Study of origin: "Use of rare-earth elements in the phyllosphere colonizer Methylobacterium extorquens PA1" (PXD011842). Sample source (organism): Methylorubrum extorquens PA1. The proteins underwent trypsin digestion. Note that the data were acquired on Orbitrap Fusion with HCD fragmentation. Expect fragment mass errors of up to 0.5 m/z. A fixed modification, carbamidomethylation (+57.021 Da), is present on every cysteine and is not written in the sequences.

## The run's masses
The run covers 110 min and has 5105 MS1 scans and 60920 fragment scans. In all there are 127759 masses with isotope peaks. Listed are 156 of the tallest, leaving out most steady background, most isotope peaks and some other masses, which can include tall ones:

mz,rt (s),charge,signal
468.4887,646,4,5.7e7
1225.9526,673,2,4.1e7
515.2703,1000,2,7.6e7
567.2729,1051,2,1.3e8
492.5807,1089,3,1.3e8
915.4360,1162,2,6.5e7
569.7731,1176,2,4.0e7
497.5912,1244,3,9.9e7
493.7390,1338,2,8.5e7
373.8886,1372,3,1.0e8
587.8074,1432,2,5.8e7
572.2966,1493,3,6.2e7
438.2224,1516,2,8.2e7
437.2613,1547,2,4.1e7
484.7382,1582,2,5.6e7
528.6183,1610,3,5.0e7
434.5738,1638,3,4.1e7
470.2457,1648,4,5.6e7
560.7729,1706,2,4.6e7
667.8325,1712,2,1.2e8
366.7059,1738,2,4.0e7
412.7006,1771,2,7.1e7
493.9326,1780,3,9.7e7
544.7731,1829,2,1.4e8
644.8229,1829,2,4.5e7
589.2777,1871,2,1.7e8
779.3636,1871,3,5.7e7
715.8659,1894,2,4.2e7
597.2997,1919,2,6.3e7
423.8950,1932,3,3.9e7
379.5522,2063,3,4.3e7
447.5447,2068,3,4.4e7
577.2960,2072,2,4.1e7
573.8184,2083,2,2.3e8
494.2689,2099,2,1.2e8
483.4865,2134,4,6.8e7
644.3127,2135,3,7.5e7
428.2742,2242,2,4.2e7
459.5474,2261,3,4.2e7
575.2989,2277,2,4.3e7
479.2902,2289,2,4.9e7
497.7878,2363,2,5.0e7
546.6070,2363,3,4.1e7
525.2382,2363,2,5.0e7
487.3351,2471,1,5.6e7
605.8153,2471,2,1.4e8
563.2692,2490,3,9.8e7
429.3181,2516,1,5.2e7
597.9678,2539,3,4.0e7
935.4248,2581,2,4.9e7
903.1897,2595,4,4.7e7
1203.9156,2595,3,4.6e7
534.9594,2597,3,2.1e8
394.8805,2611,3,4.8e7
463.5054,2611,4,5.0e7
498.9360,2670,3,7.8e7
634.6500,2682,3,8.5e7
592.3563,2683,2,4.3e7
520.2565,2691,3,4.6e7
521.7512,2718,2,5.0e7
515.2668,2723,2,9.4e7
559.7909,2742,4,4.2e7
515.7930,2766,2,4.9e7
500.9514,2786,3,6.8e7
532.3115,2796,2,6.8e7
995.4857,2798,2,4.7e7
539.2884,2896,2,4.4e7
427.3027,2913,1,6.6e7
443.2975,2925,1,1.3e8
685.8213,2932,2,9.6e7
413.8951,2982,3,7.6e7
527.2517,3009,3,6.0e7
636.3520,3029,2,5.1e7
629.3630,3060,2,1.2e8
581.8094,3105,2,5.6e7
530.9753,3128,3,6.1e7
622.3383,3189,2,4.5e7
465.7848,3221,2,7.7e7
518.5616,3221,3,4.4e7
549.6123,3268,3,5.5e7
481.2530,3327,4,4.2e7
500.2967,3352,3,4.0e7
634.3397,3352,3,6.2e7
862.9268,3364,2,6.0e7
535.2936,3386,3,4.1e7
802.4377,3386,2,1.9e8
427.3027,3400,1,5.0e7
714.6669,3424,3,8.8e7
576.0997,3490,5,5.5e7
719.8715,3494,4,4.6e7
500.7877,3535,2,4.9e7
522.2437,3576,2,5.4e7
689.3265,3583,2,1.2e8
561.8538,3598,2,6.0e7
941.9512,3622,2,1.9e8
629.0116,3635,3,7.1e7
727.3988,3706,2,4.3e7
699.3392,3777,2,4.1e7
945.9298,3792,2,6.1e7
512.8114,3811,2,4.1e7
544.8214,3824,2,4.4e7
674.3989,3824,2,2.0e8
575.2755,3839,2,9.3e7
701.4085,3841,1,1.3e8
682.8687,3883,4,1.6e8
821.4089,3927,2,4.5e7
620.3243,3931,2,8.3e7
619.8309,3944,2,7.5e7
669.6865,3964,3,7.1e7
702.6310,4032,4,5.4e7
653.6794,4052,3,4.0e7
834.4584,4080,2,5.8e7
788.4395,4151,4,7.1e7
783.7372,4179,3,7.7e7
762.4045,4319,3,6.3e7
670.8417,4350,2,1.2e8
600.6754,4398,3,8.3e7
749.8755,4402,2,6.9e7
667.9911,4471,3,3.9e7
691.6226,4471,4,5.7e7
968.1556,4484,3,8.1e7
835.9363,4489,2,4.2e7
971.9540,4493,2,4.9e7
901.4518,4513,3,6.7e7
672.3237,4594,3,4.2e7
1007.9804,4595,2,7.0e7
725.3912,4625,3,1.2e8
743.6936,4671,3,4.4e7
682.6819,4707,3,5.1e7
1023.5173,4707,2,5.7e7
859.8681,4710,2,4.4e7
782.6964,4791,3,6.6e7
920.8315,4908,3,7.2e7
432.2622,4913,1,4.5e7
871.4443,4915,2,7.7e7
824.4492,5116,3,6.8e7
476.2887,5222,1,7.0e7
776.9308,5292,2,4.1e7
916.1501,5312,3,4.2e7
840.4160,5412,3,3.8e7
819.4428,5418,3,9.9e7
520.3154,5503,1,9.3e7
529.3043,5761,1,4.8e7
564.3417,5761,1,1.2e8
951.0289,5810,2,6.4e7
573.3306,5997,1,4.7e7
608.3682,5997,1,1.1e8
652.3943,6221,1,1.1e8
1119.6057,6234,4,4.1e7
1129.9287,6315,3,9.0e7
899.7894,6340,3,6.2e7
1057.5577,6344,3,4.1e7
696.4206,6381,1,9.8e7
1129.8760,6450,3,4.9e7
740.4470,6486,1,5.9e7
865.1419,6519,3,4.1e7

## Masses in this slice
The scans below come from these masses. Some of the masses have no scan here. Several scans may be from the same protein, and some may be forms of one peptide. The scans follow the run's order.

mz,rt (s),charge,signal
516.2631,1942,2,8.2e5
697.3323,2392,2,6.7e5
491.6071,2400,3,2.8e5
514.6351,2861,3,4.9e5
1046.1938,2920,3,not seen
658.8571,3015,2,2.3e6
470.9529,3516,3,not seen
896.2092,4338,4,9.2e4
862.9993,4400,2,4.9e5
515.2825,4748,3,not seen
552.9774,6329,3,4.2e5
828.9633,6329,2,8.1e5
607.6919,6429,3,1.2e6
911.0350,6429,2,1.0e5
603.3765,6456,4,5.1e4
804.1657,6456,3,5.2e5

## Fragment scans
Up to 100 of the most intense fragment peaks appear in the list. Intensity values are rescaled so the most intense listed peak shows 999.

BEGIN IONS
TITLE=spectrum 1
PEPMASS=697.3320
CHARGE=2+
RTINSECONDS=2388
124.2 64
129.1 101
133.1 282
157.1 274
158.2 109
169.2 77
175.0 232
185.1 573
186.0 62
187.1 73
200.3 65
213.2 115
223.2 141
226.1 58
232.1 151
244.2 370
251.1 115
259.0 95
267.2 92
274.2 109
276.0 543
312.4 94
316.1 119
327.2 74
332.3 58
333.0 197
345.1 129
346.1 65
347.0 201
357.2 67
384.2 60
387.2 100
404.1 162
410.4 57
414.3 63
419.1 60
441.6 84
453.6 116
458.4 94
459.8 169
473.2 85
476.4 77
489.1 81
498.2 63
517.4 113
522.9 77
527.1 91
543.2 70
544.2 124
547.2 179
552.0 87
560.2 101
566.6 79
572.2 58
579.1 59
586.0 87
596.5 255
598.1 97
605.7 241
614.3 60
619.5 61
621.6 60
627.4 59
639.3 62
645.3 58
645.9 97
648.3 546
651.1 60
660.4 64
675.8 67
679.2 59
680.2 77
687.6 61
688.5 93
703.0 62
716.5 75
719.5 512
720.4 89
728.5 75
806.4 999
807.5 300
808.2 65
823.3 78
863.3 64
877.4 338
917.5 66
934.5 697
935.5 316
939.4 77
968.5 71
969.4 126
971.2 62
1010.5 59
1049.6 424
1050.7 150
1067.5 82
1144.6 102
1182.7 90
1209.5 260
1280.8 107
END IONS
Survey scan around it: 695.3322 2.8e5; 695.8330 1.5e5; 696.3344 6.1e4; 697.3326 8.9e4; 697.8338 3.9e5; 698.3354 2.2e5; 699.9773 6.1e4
Match: IACDGASATCLVR [almost certain, 99%]
Fragment assignments: [(157.1, "a2 or y1-H2O"), (175.0, "y1"), (185.1, "b2"), (274.2, "y2"), (327.2, "b3-H2O"), (345.1, "b3"), (387.2, "y3"), (489.1, "a5"), (547.2, "y4"), (560.2, "a6"), (648.3, "y5"), (688.5, "precursor-H2O^2"), (719.5, "y6"), (720.4, "y6+i"), (806.4, "y7"), (807.5, "y7+i"), (877.4, "y8"), (934.5, "y9"), (935.5, "y9+i"), (1049.6, "y10"), (1050.7, "y10+i"), (1209.5, "y11")]

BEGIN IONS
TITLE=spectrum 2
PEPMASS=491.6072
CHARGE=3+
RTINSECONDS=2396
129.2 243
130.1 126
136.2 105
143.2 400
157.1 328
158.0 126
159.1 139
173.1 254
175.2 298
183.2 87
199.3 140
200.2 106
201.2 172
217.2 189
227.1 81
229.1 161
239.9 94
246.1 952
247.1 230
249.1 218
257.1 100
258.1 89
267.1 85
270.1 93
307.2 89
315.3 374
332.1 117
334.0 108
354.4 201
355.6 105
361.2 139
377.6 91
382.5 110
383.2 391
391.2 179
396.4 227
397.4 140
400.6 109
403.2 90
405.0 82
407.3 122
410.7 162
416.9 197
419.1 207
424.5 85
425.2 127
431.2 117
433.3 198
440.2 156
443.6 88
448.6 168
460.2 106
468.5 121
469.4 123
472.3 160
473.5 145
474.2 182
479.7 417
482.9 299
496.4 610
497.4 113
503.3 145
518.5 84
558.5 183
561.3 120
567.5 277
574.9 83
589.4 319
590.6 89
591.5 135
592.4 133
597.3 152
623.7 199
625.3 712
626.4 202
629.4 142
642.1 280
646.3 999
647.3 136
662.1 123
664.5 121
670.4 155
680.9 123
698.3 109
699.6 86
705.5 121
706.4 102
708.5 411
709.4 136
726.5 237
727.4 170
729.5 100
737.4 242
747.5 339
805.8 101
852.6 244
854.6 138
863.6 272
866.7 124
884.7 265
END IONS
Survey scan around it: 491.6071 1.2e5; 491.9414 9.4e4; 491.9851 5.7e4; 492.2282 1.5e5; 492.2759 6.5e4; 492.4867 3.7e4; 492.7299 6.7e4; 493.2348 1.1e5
Match: RILIETTGVEDAR [almost certain, 99%]
Fragment assignments: [(157.1, "y1-H2O"), (175.2, "y1"), (246.1, "y2"), (270.1, "b2"), (361.2, "y3"), (383.2, "b3"), (496.4, "b4"), (497.4, "b4+i"), (589.4, "y5"), (590.6, "y5+i"), (625.3, "b5"), (626.4, "b5+i"), (646.3, "y6"), (647.3, "y6+i"), (726.5, "b6"), (747.5, "y7"), (884.7, "b8")]

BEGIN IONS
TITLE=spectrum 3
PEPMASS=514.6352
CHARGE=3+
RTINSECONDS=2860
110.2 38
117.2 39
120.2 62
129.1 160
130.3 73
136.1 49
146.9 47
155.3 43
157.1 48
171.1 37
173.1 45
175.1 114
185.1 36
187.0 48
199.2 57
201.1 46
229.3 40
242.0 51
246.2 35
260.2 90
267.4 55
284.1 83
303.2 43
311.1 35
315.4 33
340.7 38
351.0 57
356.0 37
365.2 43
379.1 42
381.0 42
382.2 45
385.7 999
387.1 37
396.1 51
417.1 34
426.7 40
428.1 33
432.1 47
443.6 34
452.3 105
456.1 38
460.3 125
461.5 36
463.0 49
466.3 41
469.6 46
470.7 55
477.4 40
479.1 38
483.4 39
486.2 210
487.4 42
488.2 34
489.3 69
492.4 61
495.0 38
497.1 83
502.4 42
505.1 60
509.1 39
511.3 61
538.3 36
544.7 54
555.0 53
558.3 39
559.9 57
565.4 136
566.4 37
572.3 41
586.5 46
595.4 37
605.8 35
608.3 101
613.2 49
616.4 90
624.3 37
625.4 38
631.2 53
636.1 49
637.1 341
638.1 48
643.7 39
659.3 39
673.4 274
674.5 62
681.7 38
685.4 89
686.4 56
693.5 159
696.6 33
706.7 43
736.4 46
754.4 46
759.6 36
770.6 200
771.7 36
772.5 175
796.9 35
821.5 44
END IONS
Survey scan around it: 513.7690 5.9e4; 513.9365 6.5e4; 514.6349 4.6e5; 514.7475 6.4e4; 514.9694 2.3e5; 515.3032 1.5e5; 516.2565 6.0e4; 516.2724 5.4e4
Match: LGLKTDGSPGGVTVLK [almost certain, 99%]
Fragment assignments: [(129.1, "y1-H2O"), (171.1, "b2"), (260.2, "y2"), (284.1, "b3"), (385.7, "y8^2"), (460.3, "y4"), (616.4, "y6"), (673.4, "y7"), (674.5, "y7+i"), (685.4, "b7"), (770.6, "y8"), (771.7, "y8+i"), (772.5, "b8")]

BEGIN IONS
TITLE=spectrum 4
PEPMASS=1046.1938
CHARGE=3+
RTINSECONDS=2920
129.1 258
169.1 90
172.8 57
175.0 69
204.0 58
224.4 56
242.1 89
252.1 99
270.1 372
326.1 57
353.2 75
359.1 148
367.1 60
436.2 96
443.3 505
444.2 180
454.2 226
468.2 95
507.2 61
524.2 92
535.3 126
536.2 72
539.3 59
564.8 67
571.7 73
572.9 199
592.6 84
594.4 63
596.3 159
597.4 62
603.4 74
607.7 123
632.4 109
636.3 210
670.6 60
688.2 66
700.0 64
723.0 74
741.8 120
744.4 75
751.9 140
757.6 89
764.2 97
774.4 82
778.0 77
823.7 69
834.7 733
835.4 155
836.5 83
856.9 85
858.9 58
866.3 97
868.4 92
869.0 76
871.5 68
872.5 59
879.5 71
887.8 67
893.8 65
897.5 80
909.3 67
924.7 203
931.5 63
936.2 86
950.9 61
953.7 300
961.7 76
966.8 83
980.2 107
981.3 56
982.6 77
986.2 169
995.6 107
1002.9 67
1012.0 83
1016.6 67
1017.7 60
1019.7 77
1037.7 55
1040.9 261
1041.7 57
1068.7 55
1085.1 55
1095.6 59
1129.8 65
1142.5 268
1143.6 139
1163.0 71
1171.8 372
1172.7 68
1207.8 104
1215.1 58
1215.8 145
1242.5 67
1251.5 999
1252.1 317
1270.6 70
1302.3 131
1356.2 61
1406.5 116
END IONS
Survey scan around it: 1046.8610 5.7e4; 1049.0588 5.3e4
Match: not identified

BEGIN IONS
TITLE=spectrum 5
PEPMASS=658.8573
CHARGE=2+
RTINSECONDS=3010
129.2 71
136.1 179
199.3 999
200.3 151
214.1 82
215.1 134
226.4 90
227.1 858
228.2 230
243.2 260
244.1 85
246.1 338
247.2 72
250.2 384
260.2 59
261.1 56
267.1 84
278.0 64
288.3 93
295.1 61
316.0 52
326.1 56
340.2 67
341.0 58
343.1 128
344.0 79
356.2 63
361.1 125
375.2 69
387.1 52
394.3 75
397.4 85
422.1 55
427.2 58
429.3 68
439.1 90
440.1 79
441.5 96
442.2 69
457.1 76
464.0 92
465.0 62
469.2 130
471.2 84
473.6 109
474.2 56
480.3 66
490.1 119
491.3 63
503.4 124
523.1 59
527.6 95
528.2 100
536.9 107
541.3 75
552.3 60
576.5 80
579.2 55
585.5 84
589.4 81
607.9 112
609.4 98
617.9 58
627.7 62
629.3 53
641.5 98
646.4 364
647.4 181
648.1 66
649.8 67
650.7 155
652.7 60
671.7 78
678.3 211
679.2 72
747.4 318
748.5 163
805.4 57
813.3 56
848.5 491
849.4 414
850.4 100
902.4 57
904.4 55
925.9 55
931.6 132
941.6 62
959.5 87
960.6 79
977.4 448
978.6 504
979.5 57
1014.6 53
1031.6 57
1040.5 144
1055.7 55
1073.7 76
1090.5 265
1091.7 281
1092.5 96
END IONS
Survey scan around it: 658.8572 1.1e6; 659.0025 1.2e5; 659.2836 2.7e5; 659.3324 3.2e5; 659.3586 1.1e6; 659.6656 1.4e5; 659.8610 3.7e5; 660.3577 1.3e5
Against scan 2, this peptide measures about 156.10 Da lighter. The peaks in common include scan 2's y2, y3, y6 and y7. Shifted by that mass: that scan's b3 to 227.1 (b2 here), b4 to 340.2 (b3 here), b5 to 469.2 (b4 here).
Match: ILIETTGVEDAR [almost certain, 99%]
Fragment assignments: [(199.3, "a2"), (227.1, "b2"), (246.1, "y2"), (340.2, "b3"), (361.1, "y3"), (469.2, "b4"), (490.1, "y4"), (552.3, "b5-H2O"), (629.3, "y6-NH3"), (646.4, "y6"), (647.4, "y6+i"), (747.4, "y7"), (748.5, "y7+i"), (848.5, "y8"), (977.4, "y9"), (1090.5, "y10")]

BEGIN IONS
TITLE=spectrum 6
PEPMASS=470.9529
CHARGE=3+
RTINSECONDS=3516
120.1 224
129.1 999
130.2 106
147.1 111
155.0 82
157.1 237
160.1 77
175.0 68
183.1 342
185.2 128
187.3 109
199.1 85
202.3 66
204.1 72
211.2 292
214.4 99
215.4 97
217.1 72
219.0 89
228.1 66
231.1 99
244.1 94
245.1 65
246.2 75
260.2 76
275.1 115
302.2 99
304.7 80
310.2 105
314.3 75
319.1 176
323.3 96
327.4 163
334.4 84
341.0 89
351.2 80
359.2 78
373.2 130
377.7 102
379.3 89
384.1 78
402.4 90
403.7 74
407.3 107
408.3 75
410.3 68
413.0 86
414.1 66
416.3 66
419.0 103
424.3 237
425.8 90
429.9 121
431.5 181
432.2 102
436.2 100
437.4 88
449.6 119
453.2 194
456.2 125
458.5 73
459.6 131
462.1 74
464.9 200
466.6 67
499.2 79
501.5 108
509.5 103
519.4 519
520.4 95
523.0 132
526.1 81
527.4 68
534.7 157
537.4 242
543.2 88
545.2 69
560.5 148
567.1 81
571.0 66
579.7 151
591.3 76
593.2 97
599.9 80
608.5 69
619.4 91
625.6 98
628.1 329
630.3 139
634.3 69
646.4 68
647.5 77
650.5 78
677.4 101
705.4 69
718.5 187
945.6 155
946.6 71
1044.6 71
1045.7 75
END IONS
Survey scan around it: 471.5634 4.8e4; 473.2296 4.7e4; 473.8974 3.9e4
Match: GVPLVNIAQPFKK [almost certain, 99%]
Fragment assignments: [(120.1, "immonium F"), (129.1, "a2 or y1-H2O"), (147.1, "y1"), (157.1, "b2"), (260.2, "y4^2"), (275.1, "y2"), (416.3, "y7^2"), (519.4, "y4"), (520.4, "y4+i"), (523.0, "y9^2"), (579.7, "y10^2"), (628.1, "y11^2"), (647.5, "y5"), (677.4, "y12^2"), (718.5, "y6"), (945.6, "y8"), (946.6, "y8+i"), (1044.6, "y9")]

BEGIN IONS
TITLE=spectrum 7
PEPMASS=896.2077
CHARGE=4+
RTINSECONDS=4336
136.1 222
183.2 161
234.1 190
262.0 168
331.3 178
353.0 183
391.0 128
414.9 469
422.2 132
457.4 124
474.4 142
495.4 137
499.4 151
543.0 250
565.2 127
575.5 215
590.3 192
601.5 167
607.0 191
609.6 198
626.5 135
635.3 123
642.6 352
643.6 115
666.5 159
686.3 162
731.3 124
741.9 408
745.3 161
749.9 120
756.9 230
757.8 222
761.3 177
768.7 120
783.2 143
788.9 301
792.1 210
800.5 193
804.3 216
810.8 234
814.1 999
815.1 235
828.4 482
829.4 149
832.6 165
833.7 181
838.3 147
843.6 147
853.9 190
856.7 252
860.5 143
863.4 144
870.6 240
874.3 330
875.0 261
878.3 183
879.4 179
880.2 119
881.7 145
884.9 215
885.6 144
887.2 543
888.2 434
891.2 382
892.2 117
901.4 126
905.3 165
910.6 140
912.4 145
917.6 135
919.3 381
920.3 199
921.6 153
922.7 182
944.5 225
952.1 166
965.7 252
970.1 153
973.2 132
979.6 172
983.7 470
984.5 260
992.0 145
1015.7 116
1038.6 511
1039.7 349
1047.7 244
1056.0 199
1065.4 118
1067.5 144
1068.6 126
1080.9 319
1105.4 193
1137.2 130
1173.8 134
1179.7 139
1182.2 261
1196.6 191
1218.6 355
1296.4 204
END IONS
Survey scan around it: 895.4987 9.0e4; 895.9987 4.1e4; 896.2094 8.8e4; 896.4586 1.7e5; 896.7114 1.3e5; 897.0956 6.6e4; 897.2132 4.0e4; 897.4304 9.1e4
Match: HDLPRPFHVLATQNPIEQEGTYPLPEAQLDR [almost certain, 99%]
Fragment assignments: [(136.1, "immonium Y"), (414.9, "y7^2"), (601.5, "y10^2 or b5-H2O"), (642.6, "b11^2"), (731.3, "y6"), (741.9, "b19^3"), (756.9, "b13^2"), (814.1, "b14^2"), (828.4, "y7"), (829.4, "y7+i"), (863.4, "b7"), (919.3, "b16^2"), (983.7, "b17^2"), (1038.6, "y9"), (1039.7, "y9+i"), (1047.7, "b18^2")]

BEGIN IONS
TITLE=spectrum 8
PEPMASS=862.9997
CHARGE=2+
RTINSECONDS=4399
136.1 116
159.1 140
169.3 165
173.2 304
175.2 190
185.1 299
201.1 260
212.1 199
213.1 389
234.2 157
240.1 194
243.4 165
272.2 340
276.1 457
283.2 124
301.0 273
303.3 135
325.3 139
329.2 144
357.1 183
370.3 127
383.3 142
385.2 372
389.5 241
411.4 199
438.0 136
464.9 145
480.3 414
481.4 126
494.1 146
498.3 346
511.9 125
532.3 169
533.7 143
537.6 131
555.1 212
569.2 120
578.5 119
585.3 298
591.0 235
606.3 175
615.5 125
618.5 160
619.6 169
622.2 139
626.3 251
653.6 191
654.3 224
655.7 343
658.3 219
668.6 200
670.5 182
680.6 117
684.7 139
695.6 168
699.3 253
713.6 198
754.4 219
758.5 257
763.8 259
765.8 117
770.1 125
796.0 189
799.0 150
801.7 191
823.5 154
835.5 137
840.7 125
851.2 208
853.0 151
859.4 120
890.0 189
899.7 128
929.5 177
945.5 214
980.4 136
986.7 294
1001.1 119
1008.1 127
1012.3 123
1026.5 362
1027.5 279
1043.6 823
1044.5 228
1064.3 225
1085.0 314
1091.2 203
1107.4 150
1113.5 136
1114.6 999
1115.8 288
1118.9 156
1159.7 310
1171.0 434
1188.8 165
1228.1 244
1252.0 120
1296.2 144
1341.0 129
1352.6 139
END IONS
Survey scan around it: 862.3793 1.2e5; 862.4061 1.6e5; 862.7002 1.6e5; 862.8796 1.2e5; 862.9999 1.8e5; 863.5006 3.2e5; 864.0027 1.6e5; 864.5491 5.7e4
Match: TVAILLAGGTDQPVITR [almost certain, 99%]
Fragment assignments: [(173.2, "a2"), (175.2, "y1"), (201.1, "b2"), (272.2, "b3"), (276.1, "y2"), (385.2, "b4"), (480.3, "b5-H2O"), (481.4, "b5-H2O+i"), (498.3, "b5"), (585.3, "y5"), (713.6, "y6"), (929.5, "y8"), (986.7, "y9"), (1026.5, "y10-NH3"), (1027.5, "y10-NH3+i"), (1043.6, "y10"), (1044.5, "y10+i"), (1114.6, "y11"), (1115.8, "y11+i")]

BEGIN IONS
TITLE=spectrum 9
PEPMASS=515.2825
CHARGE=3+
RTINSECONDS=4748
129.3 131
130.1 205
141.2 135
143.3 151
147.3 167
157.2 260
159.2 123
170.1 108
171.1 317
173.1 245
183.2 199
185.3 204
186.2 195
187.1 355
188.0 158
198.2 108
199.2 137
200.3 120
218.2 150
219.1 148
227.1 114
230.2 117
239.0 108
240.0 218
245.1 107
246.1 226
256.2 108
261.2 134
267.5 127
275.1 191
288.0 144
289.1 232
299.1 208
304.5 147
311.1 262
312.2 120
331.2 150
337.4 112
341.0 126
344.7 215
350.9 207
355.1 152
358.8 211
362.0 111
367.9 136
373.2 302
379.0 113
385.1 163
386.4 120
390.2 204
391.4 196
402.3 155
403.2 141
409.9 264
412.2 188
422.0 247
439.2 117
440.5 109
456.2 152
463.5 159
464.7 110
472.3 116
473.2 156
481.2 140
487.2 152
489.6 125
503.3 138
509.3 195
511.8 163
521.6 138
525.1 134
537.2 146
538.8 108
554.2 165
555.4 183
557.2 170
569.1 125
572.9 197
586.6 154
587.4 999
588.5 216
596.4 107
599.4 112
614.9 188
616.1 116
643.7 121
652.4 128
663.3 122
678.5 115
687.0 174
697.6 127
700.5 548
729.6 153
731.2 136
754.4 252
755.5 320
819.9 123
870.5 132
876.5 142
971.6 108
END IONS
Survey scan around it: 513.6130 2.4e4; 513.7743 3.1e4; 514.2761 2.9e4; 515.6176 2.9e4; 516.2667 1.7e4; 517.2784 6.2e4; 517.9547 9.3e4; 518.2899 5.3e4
Match: ADGETVTGLIGQLAAK [almost certain, 99%]
Fragment assignments: [(130.1, "y1-NH3"), (187.1, "b2"), (218.2, "y2"), (289.1, "y3"), (355.1, "b4-H2O"), (373.2, "b4"), (402.3, "y4"), (456.2, "b5-H2O"), (586.6, "y12^2"), (587.4, "y6"), (588.5, "y6+i"), (700.5, "y7"), (870.5, "y9"), (971.6, "y10")]

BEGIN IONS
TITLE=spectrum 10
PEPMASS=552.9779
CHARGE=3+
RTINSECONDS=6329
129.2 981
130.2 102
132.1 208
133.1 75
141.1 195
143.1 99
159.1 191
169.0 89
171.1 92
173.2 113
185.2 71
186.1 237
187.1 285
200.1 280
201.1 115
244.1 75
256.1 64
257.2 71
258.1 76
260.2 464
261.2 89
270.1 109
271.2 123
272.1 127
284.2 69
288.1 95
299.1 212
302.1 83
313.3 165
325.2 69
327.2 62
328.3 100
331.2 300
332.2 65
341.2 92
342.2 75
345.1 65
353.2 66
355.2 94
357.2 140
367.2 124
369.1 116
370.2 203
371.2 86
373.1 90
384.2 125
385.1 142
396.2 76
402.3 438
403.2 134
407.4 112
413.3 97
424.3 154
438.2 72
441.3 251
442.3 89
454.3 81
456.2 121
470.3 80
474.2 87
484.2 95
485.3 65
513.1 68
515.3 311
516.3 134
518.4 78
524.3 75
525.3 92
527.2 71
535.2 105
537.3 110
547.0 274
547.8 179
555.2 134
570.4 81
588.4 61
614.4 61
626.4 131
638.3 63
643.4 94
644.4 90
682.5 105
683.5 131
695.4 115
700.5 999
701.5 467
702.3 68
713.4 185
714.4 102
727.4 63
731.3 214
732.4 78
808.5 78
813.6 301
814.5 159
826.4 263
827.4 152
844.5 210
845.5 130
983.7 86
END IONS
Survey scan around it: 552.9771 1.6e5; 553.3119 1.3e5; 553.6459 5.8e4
Relative to scan 9, this peptide measures about 113.09 Da heavier. Recurring here: scan 9's b2 and b4. Shifted by that mass: that scan's y2 to 331.2 (y3 here), y3 to 402.3 (y4 here), y4 to 515.3 (y5 here), y6 to 700.5 (y7 here), y7 to 813.6 (y8 here).
Match: ADGETVTGLIGQLAAKL [almost certain, 99%]
Fragment assignments: [(132.1, "y1"), (159.1, "a2"), (169.0, "b2-H2O"), (187.1, "b2"), (244.1, "b3"), (258.1, "y5^2"), (260.2, "y2"), (331.2, "y3"), (345.1, "a4"), (355.2, "b4-H2O"), (373.1, "b4"), (384.2, "y4-H2O"), (402.3, "y4"), (403.2, "y4+i"), (407.4, "y8^2"), (456.2, "b5-H2O"), (470.3, "b10-H2O^2"), (474.2, "b5"), (515.3, "y5"), (516.3, "y5+i"), (547.0, "precursor-H2O^3"), (555.2, "b6-H2O"), (626.4, "y6-NH3"), (643.4, "y6"), (682.5, "y7-H2O"), (683.5, "y7-NH3"), (700.5, "y7"), (701.5, "y7+i"), (731.3, "b8"), (732.4, "b8+i"), (813.6, "y8"), (814.5, "y8+i"), (826.4, "b9-H2O"), (827.4, "b9-H2O+i"), (844.5, "b9"), (845.5, "b9+i"), (983.7, "y10")]

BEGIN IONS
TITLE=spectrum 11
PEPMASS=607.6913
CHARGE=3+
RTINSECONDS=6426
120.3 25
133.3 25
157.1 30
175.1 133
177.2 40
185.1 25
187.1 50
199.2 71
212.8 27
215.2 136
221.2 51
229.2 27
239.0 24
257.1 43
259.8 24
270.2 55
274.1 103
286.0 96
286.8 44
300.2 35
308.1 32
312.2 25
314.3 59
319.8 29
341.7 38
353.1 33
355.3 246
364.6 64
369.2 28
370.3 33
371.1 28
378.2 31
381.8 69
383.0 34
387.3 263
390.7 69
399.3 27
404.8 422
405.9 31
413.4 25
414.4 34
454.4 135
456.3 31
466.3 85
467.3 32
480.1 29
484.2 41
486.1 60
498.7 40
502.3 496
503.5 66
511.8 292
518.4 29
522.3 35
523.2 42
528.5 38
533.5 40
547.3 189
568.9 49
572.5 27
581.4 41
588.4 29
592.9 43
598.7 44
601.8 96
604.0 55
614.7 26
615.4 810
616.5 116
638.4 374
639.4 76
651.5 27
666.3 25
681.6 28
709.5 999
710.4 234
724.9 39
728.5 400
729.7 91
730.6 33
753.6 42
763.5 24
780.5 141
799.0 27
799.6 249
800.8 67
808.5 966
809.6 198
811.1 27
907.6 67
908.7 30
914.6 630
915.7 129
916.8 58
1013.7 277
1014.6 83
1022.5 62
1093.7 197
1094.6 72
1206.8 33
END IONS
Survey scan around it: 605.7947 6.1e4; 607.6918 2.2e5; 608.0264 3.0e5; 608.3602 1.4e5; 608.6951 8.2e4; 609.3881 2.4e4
Match: RLPVGDAVVDAILDLVR [almost certain, 99%]
Fragment assignments: [(157.1, "y1-H2O"), (175.1, "y1"), (270.2, "b2"), (274.1, "y2"), (355.3, "b7^2"), (370.3, "y3-NH3"), (387.3, "y3"), (404.8, "b8^2"), (454.4, "b9^2"), (466.3, "b4"), (467.3, "b4+i"), (502.3, "y4"), (503.5, "y4+i"), (511.8, "b10^2"), (547.3, "b11^2"), (601.8, "precursor-H2O^3"), (604.0, "b12^2"), (615.4, "y5"), (616.5, "y5+i"), (638.4, "b6"), (639.4, "b6+i"), (709.5, "b7"), (710.4, "b7+i"), (728.5, "y6"), (729.7, "y6+i"), (780.5, "a8"), (799.6, "y7"), (800.8, "y7+i"), (808.5, "b8"), (809.6, "b8+i"), (907.6, "b9"), (908.7, "b9+i"), (914.6, "y8"), (915.7, "y8+i"), (1013.7, "y9"), (1014.6, "y9+i"), (1022.5, "b10"), (1093.7, "b11"), (1094.6, "b11+i"), (1206.8, "b12")]

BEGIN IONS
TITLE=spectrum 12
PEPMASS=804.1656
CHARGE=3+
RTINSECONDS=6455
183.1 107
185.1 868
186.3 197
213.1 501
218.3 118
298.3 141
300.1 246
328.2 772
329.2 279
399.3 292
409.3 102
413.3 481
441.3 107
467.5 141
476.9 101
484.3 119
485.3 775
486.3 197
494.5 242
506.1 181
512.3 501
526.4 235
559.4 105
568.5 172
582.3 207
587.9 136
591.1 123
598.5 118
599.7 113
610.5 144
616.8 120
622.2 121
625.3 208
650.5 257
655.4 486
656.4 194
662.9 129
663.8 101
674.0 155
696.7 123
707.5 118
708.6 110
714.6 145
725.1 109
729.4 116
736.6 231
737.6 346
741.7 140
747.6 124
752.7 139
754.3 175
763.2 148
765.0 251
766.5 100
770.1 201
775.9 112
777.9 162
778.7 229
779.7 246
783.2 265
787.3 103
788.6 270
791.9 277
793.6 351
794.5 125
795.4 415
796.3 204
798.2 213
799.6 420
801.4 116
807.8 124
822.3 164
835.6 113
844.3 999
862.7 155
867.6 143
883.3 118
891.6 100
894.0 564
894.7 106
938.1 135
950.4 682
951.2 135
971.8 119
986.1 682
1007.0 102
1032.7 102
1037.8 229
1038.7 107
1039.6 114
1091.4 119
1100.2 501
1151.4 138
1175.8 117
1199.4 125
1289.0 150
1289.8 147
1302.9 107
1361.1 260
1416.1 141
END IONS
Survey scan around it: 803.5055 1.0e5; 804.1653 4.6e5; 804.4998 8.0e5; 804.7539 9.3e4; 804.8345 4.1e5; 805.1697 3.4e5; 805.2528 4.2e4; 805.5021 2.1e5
Match: IVDLALVTILAGGHGLLVGLPGLAK [almost certain, 99%]
Fragment assignments: [(185.1, "a2"), (213.1, "b2"), (218.3, "y2"), (328.2, "b3"), (413.3, "a4 or b8^2"), (441.3, "b4"), (484.3, "a5"), (485.3, "y5"), (486.3, "y5+i"), (512.3, "b5"), (587.9, "y12^2"), (598.5, "y6"), (655.4, "y7"), (656.4, "y7+i"), (793.6, "y17^2"), (798.2, "precursor-H2O^3"), (844.3, "y18^2"), (867.6, "y9"), (894.0, "y19^2"), (950.4, "y20^2"), (986.1, "y21^2"), (1037.8, "y11"), (1038.7, "y11+i")]

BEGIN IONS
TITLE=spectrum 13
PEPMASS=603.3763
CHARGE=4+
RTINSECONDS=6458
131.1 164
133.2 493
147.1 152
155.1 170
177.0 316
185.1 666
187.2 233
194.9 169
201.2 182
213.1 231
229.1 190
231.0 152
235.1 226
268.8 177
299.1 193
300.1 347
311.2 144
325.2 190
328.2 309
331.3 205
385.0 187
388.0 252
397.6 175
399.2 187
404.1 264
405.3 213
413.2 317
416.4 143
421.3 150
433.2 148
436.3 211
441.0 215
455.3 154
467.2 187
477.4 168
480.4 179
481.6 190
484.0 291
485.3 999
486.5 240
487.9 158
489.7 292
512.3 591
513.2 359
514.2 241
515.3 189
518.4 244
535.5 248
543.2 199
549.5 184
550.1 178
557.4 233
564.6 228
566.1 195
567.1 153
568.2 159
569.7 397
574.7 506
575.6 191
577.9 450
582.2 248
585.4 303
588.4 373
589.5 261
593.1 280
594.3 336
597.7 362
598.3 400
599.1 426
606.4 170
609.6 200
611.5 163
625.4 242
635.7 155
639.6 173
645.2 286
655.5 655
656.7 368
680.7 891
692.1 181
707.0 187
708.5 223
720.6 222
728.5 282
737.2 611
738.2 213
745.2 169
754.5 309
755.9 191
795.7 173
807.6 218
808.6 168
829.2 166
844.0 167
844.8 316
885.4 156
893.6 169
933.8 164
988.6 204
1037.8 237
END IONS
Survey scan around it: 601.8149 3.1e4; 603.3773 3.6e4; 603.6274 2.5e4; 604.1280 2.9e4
The same neutral mass as scan 12, in a different charge state and at about the same time. Recurring here: that scan's b5, y5, y6, y7, y11, y12^2, y18^2 and y19^2.
Match: IVDLALVTILAGGHGLLVGLPGLAK [almost certain, 99%]
Fragment assignments: [(147.1, "y1"), (185.1, "a2"), (213.1, "b2"), (328.2, "b3"), (331.3, "y3"), (485.3, "y5"), (486.5, "y5+i"), (512.3, "b5"), (588.4, "y12^2"), (598.3, "y6"), (599.1, "precursor-H2O^4"), (625.4, "b6"), (655.5, "y7"), (656.7, "y7+i"), (680.7, "y15^2"), (737.2, "y16^2"), (754.5, "y8"), (807.6, "b8-H2O"), (829.2, "b17^2"), (844.0, "y18^2"), (893.6, "y19^2"), (1037.8, "y11")]

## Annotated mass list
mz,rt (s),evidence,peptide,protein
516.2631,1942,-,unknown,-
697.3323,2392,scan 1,IACDGASATCLVR,Uncharacterized protein (A0A2N9AUL7)
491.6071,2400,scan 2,RILIETTGVEDAR,ATPase associated with various cellular activities AAA_3 (B7KU94)
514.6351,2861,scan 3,LGLKTDGSPGGVTVLK,Thiamine pyrimidine synthase (A0A2N9AU56)
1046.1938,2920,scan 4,unknown,-
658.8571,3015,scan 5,ILIETTGVEDAR,ATPase associated with various cellular activities AAA_3 (B7KU94)
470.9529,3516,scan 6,GVPLVNIAQPFKK,Thiamine pyrimidine synthase (A0A2N9AU56)
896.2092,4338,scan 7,HDLPRPFHVLATQNPIEQEGTYPLPEAQLDR,ATPase associated with various cellular activities AAA_3 (B7KU94)
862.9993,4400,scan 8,TVAILLAGGTDQPVITR,Thiamine pyrimidine synthase (A0A2N9AU56)
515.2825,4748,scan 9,ADGETVTGLIGQLAAK,ATPase associated with various cellular activities AAA_3 (B7KU94)
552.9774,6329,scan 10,ADGETVTGLIGQLAAKL,ATPase associated with various cellular activities AAA_3 (B7KU94)
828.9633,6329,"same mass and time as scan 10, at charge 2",ADGETVTGLIGQLAAKL,ATPase associated with various cellular activities AAA_3 (B7KU94)
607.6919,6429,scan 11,RLPVGDAVVDAILDLVR,ATPase associated with various cellular activities AAA_3 (B7KU94)
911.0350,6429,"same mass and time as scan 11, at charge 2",RLPVGDAVVDAILDLVR,ATPase associated with various cellular activities AAA_3 (B7KU94)
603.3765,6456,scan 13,IVDLALVTILAGGHGLLVGLPGLAK,ATPase associated with various cellular activities AAA_3 (B7KU94)
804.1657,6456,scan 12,IVDLALVTILAGGHGLLVGLPGLAK,ATPase associated with various cellular activities AAA_3 (B7KU94)

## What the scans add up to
- Scans 2, 5, 7, 9, 10, 11, 12 and 13: 7 peptides of ATPase associated with various cellular activities AAA_3 (Mchl_1736, B7KU94, Methylorubrum extorquens). These scans cover residues 45-69, 158-188, 205-217, 236-252 and 320-336 of its 336 residues.
- Scans 3, 6 and 8: 3 peptides of Thiamine pyrimidine synthase (TK0001_4247, A0A2N9AU56, Methylorubrum extorquens). These scans cover residues 102-114, 156-171 and 306-322 of its 370 residues.